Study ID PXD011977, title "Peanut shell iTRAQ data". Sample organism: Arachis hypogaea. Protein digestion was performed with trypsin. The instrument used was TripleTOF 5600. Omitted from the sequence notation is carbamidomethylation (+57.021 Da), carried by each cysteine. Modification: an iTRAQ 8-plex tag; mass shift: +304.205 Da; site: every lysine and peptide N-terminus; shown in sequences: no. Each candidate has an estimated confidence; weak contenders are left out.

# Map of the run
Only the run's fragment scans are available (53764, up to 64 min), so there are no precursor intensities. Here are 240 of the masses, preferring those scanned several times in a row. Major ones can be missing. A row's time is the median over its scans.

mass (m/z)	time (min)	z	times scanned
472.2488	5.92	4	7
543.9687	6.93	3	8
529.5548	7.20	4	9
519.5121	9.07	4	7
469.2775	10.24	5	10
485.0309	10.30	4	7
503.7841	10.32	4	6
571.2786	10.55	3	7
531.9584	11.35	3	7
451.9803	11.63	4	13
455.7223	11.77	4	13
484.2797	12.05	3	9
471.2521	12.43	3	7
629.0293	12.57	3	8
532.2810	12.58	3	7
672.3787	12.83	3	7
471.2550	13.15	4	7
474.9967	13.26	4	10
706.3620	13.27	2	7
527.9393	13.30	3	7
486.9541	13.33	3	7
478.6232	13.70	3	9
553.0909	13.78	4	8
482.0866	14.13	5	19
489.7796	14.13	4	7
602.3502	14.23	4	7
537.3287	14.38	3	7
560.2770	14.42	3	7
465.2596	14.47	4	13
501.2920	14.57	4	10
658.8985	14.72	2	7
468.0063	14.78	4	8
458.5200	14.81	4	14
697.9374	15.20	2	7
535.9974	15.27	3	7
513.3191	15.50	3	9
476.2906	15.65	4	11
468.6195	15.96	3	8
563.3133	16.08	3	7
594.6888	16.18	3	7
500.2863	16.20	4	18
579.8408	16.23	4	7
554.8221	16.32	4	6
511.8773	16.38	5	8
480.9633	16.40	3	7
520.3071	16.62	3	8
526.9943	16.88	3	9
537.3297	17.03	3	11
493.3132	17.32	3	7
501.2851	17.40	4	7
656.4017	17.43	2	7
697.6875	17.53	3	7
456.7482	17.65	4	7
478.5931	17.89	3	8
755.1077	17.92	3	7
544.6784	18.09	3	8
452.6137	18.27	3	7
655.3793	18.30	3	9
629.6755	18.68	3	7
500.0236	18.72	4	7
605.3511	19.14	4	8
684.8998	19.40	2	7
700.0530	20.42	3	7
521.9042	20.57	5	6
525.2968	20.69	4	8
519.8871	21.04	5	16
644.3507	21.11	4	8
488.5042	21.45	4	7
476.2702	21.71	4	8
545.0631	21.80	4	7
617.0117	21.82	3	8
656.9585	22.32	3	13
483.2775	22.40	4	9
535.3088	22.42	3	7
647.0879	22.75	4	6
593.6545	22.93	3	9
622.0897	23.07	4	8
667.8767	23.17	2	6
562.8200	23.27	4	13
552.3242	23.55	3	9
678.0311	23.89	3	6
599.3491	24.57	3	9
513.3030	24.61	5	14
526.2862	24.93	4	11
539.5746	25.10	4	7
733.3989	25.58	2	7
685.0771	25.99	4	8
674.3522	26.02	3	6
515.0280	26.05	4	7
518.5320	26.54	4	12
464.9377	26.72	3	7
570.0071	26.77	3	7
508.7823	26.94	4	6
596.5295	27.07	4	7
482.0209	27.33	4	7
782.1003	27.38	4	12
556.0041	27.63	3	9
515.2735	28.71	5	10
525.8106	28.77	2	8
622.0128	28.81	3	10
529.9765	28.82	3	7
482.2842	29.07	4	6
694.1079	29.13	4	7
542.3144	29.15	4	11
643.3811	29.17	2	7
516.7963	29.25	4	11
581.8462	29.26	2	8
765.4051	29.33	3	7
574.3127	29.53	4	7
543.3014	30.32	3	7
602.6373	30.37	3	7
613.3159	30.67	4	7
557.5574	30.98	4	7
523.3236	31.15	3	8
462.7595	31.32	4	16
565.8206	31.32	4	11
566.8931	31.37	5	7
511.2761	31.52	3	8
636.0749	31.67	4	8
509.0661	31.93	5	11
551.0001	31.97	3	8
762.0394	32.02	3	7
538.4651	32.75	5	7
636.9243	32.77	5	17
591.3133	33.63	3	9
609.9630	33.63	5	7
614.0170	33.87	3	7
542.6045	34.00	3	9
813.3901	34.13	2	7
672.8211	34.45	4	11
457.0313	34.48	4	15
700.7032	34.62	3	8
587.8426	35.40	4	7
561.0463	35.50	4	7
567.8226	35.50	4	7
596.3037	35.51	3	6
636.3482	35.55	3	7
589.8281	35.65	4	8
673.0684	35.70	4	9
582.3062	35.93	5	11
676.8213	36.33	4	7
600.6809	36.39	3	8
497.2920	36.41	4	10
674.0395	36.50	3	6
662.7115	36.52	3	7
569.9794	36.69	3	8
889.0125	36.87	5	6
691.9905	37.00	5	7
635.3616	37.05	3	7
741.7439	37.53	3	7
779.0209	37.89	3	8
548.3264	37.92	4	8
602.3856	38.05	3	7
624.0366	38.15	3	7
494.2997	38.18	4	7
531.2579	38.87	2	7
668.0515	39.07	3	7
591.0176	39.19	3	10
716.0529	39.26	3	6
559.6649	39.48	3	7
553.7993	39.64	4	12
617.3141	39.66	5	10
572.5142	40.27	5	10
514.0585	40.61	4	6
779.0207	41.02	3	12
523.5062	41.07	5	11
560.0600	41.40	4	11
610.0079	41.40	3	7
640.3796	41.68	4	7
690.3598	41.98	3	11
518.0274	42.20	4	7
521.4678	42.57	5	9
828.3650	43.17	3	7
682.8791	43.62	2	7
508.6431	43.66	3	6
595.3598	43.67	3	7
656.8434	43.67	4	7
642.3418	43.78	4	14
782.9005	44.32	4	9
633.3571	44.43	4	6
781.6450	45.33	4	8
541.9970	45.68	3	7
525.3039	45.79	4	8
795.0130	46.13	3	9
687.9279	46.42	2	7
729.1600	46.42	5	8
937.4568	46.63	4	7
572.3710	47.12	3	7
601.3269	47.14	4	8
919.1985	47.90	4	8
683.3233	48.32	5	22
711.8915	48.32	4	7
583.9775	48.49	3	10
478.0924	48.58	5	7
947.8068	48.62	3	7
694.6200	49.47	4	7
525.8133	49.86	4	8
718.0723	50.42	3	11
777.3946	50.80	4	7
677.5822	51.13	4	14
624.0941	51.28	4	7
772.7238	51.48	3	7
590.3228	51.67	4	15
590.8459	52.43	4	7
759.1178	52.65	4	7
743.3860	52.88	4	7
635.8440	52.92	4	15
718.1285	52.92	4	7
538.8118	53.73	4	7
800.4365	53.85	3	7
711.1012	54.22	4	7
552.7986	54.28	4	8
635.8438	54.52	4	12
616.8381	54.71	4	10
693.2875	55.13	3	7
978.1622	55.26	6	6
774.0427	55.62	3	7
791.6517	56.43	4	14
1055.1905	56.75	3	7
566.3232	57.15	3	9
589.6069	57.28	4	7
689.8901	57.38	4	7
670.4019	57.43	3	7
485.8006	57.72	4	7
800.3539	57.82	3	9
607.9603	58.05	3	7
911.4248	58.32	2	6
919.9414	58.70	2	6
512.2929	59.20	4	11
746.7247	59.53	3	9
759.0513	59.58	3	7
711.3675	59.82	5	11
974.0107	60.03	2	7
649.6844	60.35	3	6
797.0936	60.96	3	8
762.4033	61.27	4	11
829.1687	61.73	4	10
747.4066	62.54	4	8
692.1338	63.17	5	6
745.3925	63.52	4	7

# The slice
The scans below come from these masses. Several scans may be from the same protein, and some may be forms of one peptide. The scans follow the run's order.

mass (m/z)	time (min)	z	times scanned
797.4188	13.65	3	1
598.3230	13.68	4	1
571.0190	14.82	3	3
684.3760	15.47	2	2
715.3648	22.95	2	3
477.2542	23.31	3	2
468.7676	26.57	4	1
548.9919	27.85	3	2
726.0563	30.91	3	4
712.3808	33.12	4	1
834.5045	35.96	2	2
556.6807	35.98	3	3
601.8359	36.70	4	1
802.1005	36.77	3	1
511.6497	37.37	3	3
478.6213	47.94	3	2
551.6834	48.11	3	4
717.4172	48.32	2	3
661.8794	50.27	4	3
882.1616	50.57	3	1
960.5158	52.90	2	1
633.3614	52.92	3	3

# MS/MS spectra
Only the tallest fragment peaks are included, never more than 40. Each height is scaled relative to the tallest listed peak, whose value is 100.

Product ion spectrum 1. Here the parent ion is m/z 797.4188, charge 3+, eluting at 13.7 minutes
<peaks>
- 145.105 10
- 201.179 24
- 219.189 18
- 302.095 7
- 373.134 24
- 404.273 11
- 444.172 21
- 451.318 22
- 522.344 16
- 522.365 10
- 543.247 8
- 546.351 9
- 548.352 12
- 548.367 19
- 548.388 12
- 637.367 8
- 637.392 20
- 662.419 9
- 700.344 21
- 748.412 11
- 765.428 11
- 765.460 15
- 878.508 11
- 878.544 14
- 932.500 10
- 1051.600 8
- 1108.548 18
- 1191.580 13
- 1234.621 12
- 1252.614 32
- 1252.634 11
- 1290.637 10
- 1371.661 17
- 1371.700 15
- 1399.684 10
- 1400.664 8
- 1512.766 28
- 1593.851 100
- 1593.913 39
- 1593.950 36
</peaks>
Assignments:
451.32  y1 +K
522.37  y2 +A
637.39  y3 +D
765.43  y4 +Q
878.51  y5 +L
1108.55  b8
1252.61  b10 +SG
1399.68  b11 +F
700.34  b11++
1512.77  b12 +L
748.41  y4-NH3
1234.62  b10-H2O
Call: RPSSSSSDSGFLLQDAK [high, 99%]

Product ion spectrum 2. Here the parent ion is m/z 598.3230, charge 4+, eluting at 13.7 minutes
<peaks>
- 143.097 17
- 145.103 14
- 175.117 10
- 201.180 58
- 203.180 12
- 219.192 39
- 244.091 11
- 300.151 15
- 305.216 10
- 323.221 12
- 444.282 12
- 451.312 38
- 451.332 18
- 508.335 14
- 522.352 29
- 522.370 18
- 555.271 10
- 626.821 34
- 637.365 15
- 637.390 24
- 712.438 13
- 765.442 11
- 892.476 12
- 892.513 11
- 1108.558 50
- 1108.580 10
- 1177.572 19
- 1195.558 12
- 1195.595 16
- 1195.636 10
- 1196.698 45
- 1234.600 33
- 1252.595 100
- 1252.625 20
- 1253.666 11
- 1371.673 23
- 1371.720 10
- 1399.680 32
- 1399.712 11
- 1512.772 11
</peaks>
The same neutral mass as scan 1, at another charge and at about the same time. Shared peaks include scan 1's b8, b10, b11, b12, y1, y2, y3 and y4.
Assignments:
451.31  y1 +K
522.35  y2 +A
637.39  y3 +D
765.44  y4 +Q
1108.56  b8
1195.60  b9 +S
1252.60  b10 +G
1399.68  b11 +F
1512.77  b12 +L
1177.57  b9-H2O
1234.60  b10-H2O
244.09  internal QD
305.22  cleaved tag
Call: RPSSSSSDSGFLLQDAK [high, 99%]

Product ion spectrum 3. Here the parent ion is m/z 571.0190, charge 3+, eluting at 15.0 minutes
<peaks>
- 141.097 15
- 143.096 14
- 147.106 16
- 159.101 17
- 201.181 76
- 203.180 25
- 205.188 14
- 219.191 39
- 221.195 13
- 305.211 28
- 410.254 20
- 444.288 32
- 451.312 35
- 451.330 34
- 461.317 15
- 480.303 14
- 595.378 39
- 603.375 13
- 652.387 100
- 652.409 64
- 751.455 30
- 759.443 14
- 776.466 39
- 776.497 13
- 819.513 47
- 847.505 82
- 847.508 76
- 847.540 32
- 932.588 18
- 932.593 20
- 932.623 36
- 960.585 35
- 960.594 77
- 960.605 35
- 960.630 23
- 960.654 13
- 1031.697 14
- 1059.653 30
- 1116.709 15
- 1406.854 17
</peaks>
Assignments:
451.31  y1 +K
595.38  y3 +GS
652.39  y4 +G
751.46  y5 +V
461.32  b1 +R
776.47  b4 +PFA
847.51  b5 +A
960.59  b6 +I
1059.65  b7 +V
759.44  b4-NH3
819.51  a5
932.59  a6
305.21  cleaved tag
Call: RPFAAIVGGSK [high, 99%]

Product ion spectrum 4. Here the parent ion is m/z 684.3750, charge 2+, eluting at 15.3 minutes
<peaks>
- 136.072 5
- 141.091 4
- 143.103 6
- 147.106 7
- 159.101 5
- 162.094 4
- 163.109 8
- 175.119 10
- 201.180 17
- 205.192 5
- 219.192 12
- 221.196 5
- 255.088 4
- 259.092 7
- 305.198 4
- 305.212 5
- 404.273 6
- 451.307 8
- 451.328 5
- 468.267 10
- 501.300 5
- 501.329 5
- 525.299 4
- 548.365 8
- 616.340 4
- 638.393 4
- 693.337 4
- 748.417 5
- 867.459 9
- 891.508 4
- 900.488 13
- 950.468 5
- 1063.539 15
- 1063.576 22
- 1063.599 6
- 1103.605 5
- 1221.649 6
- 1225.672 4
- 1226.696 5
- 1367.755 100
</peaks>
Assignments:
175.12  y1 +R
616.34  y5
900.49  y8 +GIN
525.30  b2 +YG
867.46  b5 +IND
1367.76  prec
305.21  cleaved tag
Call: YGINDNLVR [fairly high, 90%]

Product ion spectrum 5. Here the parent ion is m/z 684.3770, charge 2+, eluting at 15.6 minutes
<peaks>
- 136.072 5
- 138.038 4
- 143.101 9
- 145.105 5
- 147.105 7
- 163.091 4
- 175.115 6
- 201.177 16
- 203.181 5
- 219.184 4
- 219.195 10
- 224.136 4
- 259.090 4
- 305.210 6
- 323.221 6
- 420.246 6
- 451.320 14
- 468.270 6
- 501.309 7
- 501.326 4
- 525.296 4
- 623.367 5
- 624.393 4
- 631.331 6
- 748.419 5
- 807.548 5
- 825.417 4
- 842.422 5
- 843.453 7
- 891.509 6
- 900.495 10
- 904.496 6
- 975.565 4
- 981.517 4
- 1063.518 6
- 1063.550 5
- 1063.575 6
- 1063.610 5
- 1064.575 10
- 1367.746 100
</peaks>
The same precursor as scan 4 and at about the same time. Shared peaks include that scan's b2, y1 and y8.
Assignments:
175.12  y1 +R
501.31  y4 +NLV
843.45  y7 +IND
900.50  y8 +G
468.27  b1 +Y
525.30  b2 +G
1367.75  prec
136.07  imm. Y
305.21  cleaved tag
Call: YGINDNLVR [fairly high, 90%]

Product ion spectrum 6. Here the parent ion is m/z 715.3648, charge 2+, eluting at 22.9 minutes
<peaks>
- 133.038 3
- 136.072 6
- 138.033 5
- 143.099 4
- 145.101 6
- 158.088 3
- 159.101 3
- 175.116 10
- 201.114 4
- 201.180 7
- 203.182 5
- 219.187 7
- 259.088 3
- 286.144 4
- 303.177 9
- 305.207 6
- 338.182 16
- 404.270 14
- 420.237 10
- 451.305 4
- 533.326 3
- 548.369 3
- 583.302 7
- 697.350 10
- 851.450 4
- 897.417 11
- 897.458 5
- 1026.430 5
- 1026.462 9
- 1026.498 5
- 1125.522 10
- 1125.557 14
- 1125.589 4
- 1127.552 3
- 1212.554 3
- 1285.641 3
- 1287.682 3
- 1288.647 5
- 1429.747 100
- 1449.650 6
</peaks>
Assignments:
175.12  y1 +R
303.18  y2 +Q
897.42  y7
1026.46  y8 +E
533.33  b2 +VE
851.45  b5 +GFN
1127.55  b7 +FE
Call: VEGFNFEQR [fairly high, 90%]

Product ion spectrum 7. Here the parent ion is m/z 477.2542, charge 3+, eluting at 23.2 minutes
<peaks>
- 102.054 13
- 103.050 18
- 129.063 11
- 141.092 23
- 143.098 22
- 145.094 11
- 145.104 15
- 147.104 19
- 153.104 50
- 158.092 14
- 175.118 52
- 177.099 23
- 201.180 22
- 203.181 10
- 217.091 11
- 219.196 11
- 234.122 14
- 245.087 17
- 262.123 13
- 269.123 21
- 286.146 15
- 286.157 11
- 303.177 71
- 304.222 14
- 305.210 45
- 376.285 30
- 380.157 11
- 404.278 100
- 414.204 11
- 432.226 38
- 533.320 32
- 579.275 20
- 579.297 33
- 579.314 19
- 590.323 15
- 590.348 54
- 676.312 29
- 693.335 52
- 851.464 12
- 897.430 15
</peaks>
The same neutral mass as scan 6, at another charge and at about the same time. The peaks in common include that scan's b2, b5, y1, y2 and y7.
Assignments:
175.12  y1 +R
303.18  y2 +Q
432.23  y3 +E
579.30  y4 +F
693.34  y5 +N
897.43  y7 +GF
404.28  b1 +V
533.32  b2 +E
590.35  b3 +G
851.46  b5 +FN
158.09  y1-NH3
286.15  y2-NH3
414.20  y3-H2O
676.31  y5-NH3
376.29  a1
Call: VEGFNFEQR [high, 99%]

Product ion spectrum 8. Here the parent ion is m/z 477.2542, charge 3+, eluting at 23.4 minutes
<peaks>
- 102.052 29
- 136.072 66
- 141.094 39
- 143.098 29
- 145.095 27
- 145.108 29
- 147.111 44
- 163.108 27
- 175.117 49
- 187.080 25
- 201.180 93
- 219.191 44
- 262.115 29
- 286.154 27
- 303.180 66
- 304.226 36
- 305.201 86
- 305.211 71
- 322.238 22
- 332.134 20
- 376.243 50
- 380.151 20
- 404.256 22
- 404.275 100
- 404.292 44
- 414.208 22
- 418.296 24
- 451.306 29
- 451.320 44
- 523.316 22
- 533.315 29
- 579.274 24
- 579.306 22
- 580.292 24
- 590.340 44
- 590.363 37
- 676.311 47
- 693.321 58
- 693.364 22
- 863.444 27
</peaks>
Same precursor as scan 7 and at about the same time. Recurring here: scan 7's b1, b2, b3, y1, y2 and y5.
Assignments:
175.12  y1 +R
303.18  y2 +Q
579.27  y4 +FE
693.32  y5 +N
404.28  b1 +V
533.32  b2 +E
590.34  b3 +G
286.15  y2-NH3
414.21  y3-H2O
102.05  imm. E
305.21  cleaved tag
Call: VEGFNFEQR [high, 99%]

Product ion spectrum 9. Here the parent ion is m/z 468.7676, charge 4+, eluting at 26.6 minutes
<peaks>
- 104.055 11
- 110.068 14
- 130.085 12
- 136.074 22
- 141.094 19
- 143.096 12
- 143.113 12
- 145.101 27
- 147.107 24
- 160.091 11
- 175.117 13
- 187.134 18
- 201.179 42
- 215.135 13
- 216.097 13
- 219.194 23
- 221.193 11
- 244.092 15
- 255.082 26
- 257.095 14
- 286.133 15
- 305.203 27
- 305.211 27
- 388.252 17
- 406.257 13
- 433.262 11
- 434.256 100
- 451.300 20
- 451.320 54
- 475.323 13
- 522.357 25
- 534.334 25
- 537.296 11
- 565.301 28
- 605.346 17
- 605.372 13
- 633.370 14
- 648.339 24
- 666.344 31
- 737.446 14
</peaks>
Assignments:
451.32  y1 +K
522.36  y2 +A
737.45  y4 +SQ
434.26  b1 +E
565.30  b2 +M
666.34  b3 +T
648.34  b3-H2O
406.26  a1
537.30  a2
244.09  internal GDA
104.06  imm. M
305.21  cleaved tag
Call: EMTLGDALSQAK [high, 99%]

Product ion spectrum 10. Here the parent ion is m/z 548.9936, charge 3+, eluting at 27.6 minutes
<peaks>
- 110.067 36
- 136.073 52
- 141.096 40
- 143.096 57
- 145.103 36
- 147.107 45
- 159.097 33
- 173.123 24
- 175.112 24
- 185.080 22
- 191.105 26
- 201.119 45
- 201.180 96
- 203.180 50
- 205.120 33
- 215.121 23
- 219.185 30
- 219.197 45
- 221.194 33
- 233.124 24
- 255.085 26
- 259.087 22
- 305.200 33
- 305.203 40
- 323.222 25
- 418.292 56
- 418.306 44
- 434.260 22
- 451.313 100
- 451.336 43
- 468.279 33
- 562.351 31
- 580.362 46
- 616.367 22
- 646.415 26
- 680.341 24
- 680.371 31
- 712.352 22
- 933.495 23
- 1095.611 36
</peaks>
Assignments:
451.31  y1 +K
418.29  b1 +L
1095.61  b7
Call: LNSFIESVK [very low, 20%]; QRGFTSNVK [very low, 15%]

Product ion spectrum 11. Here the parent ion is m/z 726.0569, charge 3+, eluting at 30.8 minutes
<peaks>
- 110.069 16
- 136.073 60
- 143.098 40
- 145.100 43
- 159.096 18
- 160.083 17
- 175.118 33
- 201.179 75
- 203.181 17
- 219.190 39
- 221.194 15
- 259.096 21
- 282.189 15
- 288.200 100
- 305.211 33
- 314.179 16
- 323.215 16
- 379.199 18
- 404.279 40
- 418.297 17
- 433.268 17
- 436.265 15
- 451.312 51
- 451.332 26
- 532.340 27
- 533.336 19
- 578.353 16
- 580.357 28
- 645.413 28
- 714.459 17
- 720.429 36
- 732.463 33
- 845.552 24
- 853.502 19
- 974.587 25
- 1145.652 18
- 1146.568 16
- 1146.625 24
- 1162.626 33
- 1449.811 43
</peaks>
Assignments:
451.31  y1 +K
580.36  y2 +E
404.28  b1 +V
532.34  b2 +Q
645.41  b3 +L
732.46  b4 +S
845.55  b5 +L
974.59  b6 +E
305.21  cleaved tag
Call: VQLSLEECGYLEK [high, 99%]

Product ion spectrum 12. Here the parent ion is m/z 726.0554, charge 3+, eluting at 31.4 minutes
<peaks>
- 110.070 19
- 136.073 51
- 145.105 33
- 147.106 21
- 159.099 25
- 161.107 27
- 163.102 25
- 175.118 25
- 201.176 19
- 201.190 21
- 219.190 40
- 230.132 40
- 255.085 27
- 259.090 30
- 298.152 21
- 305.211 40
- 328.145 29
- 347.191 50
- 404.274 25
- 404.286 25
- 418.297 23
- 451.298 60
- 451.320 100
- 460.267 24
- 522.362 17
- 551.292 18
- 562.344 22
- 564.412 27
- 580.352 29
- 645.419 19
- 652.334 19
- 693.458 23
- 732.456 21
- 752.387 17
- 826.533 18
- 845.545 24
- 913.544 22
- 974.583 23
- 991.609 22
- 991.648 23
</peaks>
The same precursor as scan 11. Recurring here: scan 11's b1, b3, b4, b5, b6, y1 and y2.
Assignments:
451.32  y1 +K
580.35  y2 +E
693.46  y3 +L
913.54  y5 +GY
404.29  b1 +V
645.42  b3 +QL
732.46  b4 +S
845.55  b5 +L
974.58  b6 +E
562.34  y2-H2O
136.07  imm. Y
Call: VQLSLEECGYLEK [high, 99%]

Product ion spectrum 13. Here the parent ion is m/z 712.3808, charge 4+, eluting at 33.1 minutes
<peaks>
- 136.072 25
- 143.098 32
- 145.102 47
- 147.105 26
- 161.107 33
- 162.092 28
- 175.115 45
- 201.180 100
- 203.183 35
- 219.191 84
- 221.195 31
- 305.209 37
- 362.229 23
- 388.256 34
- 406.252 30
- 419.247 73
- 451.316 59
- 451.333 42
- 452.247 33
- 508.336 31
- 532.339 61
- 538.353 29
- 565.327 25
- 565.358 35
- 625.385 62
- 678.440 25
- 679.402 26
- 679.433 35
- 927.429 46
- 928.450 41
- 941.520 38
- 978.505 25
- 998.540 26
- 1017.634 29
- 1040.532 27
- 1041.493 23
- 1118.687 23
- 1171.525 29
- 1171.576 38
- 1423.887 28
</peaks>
Assignments:
451.32  y1 +K
565.36  y2 +N
678.44  y3 +L
452.25  b1 +M(ox)
565.33  b2 +I
1171.53  b8
978.51  b7-CH4SO
305.21  cleaved tag
Call: M(ox)ISTSSDEVIITNDGATILNK [fairly high, 90%]

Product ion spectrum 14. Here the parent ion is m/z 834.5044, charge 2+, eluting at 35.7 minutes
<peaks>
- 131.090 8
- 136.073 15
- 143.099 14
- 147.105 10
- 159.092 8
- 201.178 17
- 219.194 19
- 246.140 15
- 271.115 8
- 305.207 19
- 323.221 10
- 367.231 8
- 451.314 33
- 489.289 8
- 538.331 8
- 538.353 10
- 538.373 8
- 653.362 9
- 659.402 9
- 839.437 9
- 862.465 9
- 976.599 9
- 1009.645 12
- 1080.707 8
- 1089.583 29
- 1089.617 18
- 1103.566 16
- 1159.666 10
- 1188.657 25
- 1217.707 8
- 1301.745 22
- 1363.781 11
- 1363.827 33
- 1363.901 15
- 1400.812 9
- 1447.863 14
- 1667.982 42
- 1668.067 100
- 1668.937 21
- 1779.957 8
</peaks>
Assignments:
451.31  y1 +K
1009.65  y6
489.29  b2 +PS
659.40  b4 +VA
1217.71  b9
Call: PSVAGFLLQK [very low, 35%]

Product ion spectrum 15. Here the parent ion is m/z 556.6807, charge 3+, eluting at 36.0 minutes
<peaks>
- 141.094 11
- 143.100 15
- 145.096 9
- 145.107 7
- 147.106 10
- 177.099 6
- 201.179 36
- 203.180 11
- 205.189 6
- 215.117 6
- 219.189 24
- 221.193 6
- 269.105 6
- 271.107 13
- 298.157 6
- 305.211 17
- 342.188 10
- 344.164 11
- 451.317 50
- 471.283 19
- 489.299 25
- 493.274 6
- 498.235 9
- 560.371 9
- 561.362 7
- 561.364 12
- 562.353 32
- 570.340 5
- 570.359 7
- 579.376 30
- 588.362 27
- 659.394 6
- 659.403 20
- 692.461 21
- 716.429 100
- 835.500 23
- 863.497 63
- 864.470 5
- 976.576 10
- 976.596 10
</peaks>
Assignments:
451.32  y1 +K
579.38  y2 +Q
692.46  y3 +L
489.30  b2 +PS
588.36  b3 +V
659.40  b4 +A
716.43  b5 +G
863.50  b6 +F
976.58  b7 +L
561.36  y2-H2O
562.35  y2-NH3
471.28  b2-H2O
570.36  b3-H2O
560.37  a3
835.50  a6
305.21  cleaved tag
Call: PSVAGFLLQK [high, 99%]

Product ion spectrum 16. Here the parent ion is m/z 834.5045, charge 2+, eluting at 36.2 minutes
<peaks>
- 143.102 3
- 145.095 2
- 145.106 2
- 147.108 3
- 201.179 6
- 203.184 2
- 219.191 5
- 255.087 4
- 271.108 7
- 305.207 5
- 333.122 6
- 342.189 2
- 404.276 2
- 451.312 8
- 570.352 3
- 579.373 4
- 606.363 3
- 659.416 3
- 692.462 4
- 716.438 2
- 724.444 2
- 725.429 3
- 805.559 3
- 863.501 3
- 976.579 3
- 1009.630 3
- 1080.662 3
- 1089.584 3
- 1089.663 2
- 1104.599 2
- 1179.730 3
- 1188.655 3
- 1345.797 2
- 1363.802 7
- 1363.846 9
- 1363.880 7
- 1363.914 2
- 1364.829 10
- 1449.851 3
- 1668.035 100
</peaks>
Same neutral mass as scan 15, in a different charge state and at about the same time. The peaks in common include that scan's b5, b6, b7, y1, y2 and y3.
Assignments:
451.31  y1 +K
579.37  y2 +Q
692.46  y3 +L
805.56  y4 +L
1009.63  y6 +GF
1080.66  y7 +A
1179.73  y8 +V
716.44  b5
863.50  b6 +F
976.58  b7 +L
1089.66  b8 +L
570.35  b3-H2O
1668.04  prec
Call: PSVAGFLLQK [high, 99%]

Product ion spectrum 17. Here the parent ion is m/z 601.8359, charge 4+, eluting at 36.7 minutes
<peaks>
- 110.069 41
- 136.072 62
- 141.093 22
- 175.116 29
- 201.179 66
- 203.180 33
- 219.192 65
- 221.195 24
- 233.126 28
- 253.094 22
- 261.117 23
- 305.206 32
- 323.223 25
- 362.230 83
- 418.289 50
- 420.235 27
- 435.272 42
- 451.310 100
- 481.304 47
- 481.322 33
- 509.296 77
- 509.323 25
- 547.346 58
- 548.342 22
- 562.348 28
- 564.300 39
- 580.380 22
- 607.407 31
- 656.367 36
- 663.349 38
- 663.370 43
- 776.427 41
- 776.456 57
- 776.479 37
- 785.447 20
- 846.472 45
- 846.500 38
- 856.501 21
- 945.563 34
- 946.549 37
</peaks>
Assignments:
451.31  y1 +K
607.41  y3 +GV
481.32  y6++ +IQI
420.24  b1 +D
564.30  b3 +SG
663.37  b4 +V
776.46  b5 +L
Call: DSGVLYEDPYIQIGVK [fairly high, 90%]

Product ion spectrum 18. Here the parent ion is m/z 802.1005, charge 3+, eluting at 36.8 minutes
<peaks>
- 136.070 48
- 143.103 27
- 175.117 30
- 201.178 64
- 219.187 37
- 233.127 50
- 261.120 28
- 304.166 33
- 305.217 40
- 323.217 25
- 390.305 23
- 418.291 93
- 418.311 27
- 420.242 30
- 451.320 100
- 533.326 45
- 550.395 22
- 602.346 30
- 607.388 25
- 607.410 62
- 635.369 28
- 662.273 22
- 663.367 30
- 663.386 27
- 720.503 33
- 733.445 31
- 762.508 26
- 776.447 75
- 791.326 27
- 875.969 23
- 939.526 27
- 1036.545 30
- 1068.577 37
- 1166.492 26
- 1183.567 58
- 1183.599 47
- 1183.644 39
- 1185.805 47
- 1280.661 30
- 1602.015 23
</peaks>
The same neutral mass as scan 17, at another charge and at about the same time. Shared peaks include that scan's b1, b4, b5, y1 and y3.
Assignments:
451.32  y1 +K
550.40  y2 +V
607.41  y3 +G
720.50  y4 +I
420.24  b1 +D
663.37  b4 +SGV
776.45  b5 +L
939.53  b6 +Y
1068.58  b7 +E
1183.57  b8 +D
1280.66  b9 +P
635.37  a4
305.22  cleaved tag
Call: DSGVLYEDPYIQIGVK [high, 99%]

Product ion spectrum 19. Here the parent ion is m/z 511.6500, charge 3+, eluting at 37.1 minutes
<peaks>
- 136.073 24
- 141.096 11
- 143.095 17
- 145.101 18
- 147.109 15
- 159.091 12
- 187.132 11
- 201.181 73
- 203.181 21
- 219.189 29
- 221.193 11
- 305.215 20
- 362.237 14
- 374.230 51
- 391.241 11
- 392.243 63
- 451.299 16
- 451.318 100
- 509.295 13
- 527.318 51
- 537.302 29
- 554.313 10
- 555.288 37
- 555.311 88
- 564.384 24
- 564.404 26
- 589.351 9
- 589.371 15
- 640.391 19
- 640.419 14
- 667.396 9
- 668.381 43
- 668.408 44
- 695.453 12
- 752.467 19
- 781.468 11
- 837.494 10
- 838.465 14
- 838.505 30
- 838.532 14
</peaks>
Assignments:
451.32  y1 +K
564.40  y2 +I
695.45  y3 +M
752.47  y4 +G
392.24  b1 +S
555.31  b2 +Y
668.38  b3 +I
781.47  b4 +L
838.51  b5 +G
537.30  b2-H2O
527.32  a2
640.39  a3
136.07  imm. Y
305.22  cleaved tag
Call: SYILGMIK [high, 99%]

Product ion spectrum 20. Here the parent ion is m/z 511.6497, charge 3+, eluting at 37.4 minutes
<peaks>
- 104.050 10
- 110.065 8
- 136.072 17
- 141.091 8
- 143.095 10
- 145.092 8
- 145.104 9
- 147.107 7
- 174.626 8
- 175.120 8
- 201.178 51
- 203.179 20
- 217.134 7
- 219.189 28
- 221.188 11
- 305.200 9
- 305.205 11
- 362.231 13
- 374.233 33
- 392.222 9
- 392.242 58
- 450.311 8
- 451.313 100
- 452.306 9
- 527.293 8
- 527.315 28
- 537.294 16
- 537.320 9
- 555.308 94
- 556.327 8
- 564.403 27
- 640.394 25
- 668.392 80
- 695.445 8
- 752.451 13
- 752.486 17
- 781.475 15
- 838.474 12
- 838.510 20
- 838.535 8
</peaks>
The same precursor as scan 19 and at about the same time. Recurring here: scan 19's b2, b3, b4, b5, y1, y2, y3 and y4.
Assignments:
451.31  y1 +K
564.40  y2 +I
695.45  y3 +M
752.45  y4 +G
392.24  b1 +S
555.31  b2 +Y
668.39  b3 +I
781.48  b4 +L
838.51  b5 +G
537.29  b2-H2O
527.32  a2
640.39  a3
Call: SYILGMIK [high, 99%]

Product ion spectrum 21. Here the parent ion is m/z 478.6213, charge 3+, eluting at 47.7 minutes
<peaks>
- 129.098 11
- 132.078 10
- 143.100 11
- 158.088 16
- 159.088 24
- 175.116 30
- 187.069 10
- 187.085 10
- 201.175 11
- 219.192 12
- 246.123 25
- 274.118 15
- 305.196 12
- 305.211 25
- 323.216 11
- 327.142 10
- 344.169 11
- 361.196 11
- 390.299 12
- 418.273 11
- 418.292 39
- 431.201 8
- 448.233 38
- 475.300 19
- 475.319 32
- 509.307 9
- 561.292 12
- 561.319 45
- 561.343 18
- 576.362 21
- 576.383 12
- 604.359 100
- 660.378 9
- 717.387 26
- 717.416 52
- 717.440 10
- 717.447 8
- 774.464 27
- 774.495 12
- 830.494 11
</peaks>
Assignments:
175.12  y1 +R
361.20  y2 +W
448.23  y3 +S
561.32  y4 +L
660.38  y5 +V
717.42  y6 +G
830.49  y7 +L
418.29  b1 +L
475.32  b2 +G
604.36  b3 +E
717.45  b4 +L
774.46  b5 +G
344.17  y2-NH3
431.20  y3-NH3
390.30  a1
576.36  a3
246.12  internal SW-CO
274.12  internal SW
305.21  cleaved tag
Call: LGELGVLSWR [high, 99%]

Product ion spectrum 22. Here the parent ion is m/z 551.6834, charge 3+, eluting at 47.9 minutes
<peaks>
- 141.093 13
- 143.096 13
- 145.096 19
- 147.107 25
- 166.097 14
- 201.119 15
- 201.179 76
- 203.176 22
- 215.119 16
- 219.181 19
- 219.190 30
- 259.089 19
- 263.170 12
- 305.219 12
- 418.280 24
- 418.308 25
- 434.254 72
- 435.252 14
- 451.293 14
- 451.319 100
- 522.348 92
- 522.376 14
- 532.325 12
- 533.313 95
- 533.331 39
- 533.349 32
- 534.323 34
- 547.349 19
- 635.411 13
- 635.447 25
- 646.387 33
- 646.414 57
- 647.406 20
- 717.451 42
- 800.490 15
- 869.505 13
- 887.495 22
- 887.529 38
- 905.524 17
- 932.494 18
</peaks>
Assignments:
451.32  y1 +K
522.35  y2 +A
635.45  y3 +L
418.28  y5++ +SL
533.33  b2 +LD
646.41  b3 +L
717.45  b4 +A
905.52  b6 +TS
800.49  b5-H2O
887.53  b6-H2O
Call: LDLATSLLAK [high, 99%]

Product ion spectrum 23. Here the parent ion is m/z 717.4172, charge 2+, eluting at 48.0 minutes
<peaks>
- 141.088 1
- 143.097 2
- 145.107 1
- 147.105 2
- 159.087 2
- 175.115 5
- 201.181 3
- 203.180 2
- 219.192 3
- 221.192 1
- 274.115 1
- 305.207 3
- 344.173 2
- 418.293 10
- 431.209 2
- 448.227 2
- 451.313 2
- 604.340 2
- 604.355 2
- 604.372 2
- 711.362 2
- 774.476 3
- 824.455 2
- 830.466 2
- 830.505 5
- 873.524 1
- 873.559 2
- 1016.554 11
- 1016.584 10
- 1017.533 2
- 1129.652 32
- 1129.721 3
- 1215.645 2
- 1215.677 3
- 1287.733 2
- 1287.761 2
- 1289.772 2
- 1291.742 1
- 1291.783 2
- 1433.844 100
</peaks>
The same neutral mass as scan 21, in a different charge state and at about the same time. Shared peaks include scan 21's b1, b3, b5, y1 and y3.
Assignments:
175.12  y1 +R
448.23  y3 +SW
830.47  y7
1016.55  y9 +GE
418.29  b1 +L
604.36  b3 +GE
774.48  b5 +LG
873.52  b6 +V
344.17  y2-NH3
431.21  y3-NH3
159.09  imm. W
Call: LGELGVLSWR [high, 99%]

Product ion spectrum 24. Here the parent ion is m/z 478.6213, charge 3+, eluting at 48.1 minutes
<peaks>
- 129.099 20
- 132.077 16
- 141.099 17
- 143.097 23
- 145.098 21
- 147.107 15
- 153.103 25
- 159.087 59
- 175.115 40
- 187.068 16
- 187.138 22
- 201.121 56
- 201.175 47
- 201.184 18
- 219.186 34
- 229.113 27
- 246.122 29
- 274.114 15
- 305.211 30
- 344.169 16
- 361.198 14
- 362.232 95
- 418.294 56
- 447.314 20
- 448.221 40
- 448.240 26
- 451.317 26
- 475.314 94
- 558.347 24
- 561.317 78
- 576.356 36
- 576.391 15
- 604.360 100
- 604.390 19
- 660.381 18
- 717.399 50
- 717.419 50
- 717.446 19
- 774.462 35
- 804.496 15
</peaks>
Same precursor as scan 21 and at about the same time. Shared peaks include scan 21's b3, b4, b5, y2, y3, y4, y5 and y6.
Assignments:
361.20  y2 +WR
448.22  y3 +S
561.32  y4 +L
660.38  y5 +V
717.40  y6 +G
418.29  b1 +L
475.31  b2 +G
604.36  b3 +E
717.45  b4 +L
774.46  b5 +G
344.17  y2-NH3
576.36  a3
717.42  prec++
187.07  internal GE
201.12  internal LS
305.21  cleaved tag
Call: LGELGVLSWR [high, 99%]

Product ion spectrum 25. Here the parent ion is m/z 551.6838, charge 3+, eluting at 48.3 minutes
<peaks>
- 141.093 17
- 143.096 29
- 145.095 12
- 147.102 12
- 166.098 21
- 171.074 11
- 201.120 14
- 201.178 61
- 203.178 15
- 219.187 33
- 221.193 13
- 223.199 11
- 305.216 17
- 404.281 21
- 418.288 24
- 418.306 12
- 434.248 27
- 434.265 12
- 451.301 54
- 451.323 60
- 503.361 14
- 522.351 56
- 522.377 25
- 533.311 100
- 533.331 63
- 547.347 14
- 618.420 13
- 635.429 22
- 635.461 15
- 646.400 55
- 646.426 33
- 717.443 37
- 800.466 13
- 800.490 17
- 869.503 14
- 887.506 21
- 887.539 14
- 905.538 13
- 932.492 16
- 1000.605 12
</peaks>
Same precursor as scan 22 and at about the same time. Shared peaks include scan 22's b2, b3, b4, b6, y1, y2 and y5++.
Assignments:
451.32  y1 +K
522.35  y2 +A
635.43  y3 +L
418.29  y5++ +SL
533.33  b2 +LD
646.40  b3 +L
717.44  b4 +A
905.54  b6 +TS
800.49  b5-H2O
887.51  b6-H2O
1000.61  b7-H2O
618.42  a3
305.22  cleaved tag
Call: LDLATSLLAK [high, 99%]

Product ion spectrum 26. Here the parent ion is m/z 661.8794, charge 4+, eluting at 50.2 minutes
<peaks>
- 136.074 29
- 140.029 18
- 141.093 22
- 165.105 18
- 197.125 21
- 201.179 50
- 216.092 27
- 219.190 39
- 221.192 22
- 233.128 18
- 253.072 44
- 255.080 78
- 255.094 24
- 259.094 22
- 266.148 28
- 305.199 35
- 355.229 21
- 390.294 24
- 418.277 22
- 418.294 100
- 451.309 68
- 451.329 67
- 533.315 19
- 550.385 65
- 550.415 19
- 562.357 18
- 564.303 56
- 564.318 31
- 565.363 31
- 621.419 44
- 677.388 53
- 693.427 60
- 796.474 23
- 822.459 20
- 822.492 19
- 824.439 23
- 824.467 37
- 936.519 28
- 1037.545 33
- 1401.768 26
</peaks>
Assignments:
550.39  y2 +VK
621.42  y3 +A
418.29  b1 +L
565.36  b2 +F
693.43  b3 +Q
822.46  b4 +E
936.52  b5 +N
1037.55  b6 +T
1401.77  b10-H2O
390.29  a1
136.07  imm. Y
Call: LFQENTPSVVYITNLAVK [fairly high, 90%]

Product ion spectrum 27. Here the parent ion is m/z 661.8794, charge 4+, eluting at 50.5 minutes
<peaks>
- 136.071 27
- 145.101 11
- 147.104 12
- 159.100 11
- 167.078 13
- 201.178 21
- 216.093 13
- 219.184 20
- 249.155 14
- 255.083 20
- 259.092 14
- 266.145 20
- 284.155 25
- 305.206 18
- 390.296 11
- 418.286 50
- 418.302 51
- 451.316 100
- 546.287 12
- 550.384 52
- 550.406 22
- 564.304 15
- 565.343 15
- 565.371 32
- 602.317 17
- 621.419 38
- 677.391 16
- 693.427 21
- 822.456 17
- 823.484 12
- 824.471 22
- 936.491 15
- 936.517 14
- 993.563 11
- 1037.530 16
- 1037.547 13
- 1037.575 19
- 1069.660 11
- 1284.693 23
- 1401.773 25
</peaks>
The same precursor as scan 26 and at about the same time. The peaks in common include that scan's b1, b2, b3, b4, b5, b6, y2 and y3.
Assignments:
451.32  y1 +K
550.38  y2 +V
621.42  y3 +A
418.30  b1 +L
565.37  b2 +F
693.43  b3 +Q
822.46  b4 +E
936.52  b5 +N
1037.55  b6 +T
1401.77  b10-H2O
390.30  a1
546.29  internal PSVVY
Call: LFQENTPSVVYITNLAVK [high, 99%]

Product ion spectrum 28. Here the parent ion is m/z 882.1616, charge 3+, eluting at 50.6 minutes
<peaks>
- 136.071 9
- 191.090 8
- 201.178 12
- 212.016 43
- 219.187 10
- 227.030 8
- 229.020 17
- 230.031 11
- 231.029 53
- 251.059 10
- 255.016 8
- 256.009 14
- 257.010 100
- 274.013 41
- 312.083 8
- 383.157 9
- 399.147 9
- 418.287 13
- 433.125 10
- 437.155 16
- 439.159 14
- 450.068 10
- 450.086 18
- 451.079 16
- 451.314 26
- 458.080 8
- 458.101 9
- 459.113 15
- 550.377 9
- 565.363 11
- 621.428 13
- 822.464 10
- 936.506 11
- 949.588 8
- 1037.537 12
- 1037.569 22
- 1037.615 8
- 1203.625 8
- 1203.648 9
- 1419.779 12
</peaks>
Same neutral mass as scan 26, at another charge and at about the same time. Recurring here: scan 26's b2, b4, b5, y2 and y3.
Assignments:
451.31  y1 +K
550.38  y2 +V
621.43  y3 +A
949.59  y6 +TNL
565.36  b2 +LF
822.46  b4 +QE
936.51  b5 +N
1037.57  b6 +T
1419.78  b10
1203.63  b8-H2O
Call: LFQENTPSVVYITNLAVK [high, 99%]

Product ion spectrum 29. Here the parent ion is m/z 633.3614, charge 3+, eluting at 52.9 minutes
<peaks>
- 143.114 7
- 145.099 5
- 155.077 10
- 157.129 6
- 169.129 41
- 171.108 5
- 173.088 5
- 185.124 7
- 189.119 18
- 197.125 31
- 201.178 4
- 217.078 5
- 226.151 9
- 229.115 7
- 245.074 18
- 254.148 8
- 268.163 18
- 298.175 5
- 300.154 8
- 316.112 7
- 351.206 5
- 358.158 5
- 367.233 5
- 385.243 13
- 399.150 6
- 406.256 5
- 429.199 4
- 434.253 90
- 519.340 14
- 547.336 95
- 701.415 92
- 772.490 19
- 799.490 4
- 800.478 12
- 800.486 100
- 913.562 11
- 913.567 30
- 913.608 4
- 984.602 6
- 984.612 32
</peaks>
Assignments:
385.24  y4
434.25  b1 +E
547.34  b2 +L
701.42  b4 +PG
800.49  b5 +V
913.57  b6 +L
984.60  b7 +A
367.23  y4-H2O
406.26  a1
519.34  a2
772.49  a5
254.15  internal PGV
268.16  internal LPG
298.18  internal TPV
300.15  internal ALD
316.11  internal DEA
358.16  internal LDE
429.20  internal ALDE
Call: ELPGVLALDEATPVAV [fairly high, 90%]

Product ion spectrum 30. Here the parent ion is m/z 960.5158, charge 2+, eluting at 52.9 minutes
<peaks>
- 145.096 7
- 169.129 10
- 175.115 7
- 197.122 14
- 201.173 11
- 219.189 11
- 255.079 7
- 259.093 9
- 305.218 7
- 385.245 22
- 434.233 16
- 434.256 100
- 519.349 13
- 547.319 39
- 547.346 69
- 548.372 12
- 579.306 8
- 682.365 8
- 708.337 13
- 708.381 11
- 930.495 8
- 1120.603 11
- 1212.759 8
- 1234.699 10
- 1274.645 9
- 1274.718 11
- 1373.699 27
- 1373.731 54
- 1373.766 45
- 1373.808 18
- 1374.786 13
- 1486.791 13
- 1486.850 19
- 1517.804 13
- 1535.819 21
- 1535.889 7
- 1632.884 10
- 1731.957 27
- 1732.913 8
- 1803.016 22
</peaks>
Against scan 29, this peptide measures about 21.95 Da heavier. The peaks in common include that scan's b1, b2 and y4.
Assignments:
385.25  y4
1120.60  y11
1373.73  y14 +PGV
1486.79  y15 +L
434.26  b1 +E
547.35  b2 +L
1234.70  b9
1535.82  b12 +EAT
1632.88  b13 +P
1731.96  b14 +V
1803.02  b15 +A
1517.80  b12-H2O
519.35  a2
Call: ELPGVLALDEATPVAV, carrying a sodium ion in place of a proton (+21.982 Da) at an undetermined site [fairly high, 90%]

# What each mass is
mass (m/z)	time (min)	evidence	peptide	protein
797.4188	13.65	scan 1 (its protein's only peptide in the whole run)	RPSSSSSDSGFLLQDAK	Cupin type-1 domain-containing protein (A0A445AA44) (rests on one peptide)
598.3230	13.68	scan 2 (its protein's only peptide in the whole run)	RPSSSSSDSGFLLQDAK	Cupin type-1 domain-containing protein (A0A445AA44) (rests on one peptide)
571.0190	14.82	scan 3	RPFAAIVGGSK	Phosphoglycerate kinase (A0A444Y0K3)
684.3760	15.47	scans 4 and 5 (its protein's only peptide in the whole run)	YGINDNLVR	plant cystathionine gamma-synthase (A0A444ZQ45) (rests on one peptide)
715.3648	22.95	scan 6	VEGFNFEQR	Uricase (A0A445EB85)
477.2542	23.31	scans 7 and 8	VEGFNFEQR	Uricase (A0A445EB85)
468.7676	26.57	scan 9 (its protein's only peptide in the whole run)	EMTLGDALSQAK	SEC7 domain-containing protein (A0A444ZAW5) (rests on one peptide)
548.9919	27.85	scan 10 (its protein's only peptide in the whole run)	LNSFIESVK (only a guess)	Polynucleotide 3'-phosphatase ZDP (A0A445CWB6), if the peptide is right (rests on one peptide)
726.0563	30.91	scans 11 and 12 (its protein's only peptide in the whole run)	VQLSLEECGYLEK	Cupin type-1 domain-containing protein (A0A445CPP8) (rests on one peptide)
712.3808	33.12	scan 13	M(ox)ISTSSDEVIITNDGATILNK	T-complex protein 1 subunit delta (A0A444ZUB2)
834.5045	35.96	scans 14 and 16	PSVAGFLLQK	Phosphoglycerate kinase (A0A444Y0K3)
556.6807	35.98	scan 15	PSVAGFLLQK	Phosphoglycerate kinase (A0A444Y0K3)
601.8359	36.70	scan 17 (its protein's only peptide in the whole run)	DSGVLYEDPYIQIGVK	AP-2 complex subunit alpha (A0A445BW90) (rests on one peptide)
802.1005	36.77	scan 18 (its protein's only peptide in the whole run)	DSGVLYEDPYIQIGVK	AP-2 complex subunit alpha (A0A445BW90) (rests on one peptide)
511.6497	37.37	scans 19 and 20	SYILGMIK	T-complex protein 1 subunit delta (A0A444ZUB2)
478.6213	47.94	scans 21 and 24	LGELGVLSWR	Acireductone dioxygenase (A0A444XVW9)
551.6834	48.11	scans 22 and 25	LDLATSLLAK	Phosphoglycerate kinase (A0A444Y0K3)
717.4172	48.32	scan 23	LGELGVLSWR	Acireductone dioxygenase (A0A444XVW9)
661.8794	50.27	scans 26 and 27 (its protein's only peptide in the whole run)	LFQENTPSVVYITNLAVK	PDZ domain-containing protein (A0A445D108) (rests on one peptide)
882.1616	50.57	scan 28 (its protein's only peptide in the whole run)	LFQENTPSVVYITNLAVK	PDZ domain-containing protein (A0A445D108) (rests on one peptide)
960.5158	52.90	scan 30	ELPGVLALDEATPVAV with a sodium ion in place of a proton (+21.982 Da); the site is not settled	Phosphoglycerate kinase (A0A444Y0K3)
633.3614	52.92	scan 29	ELPGVLALDEATPVAV	Phosphoglycerate kinase (A0A444Y0K3)

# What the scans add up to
- Scans 3, 15, 16, 22, 25, 29 and 30: 4 peptides of Phosphoglycerate kinase (Ahy_B08g090730, A0A444Y0K3). These scans cover residues 251-260, 274-284, 330-339 and 473-488 of its 488 residues. Scan 14 may belong here too.
- Scans 13, 19 and 20: 2 peptides of T-complex protein 1 subunit delta (Ahy_B03g062418, A0A444ZUB2). These scans cover residues 54-74 and 277-284 of its 534 residues.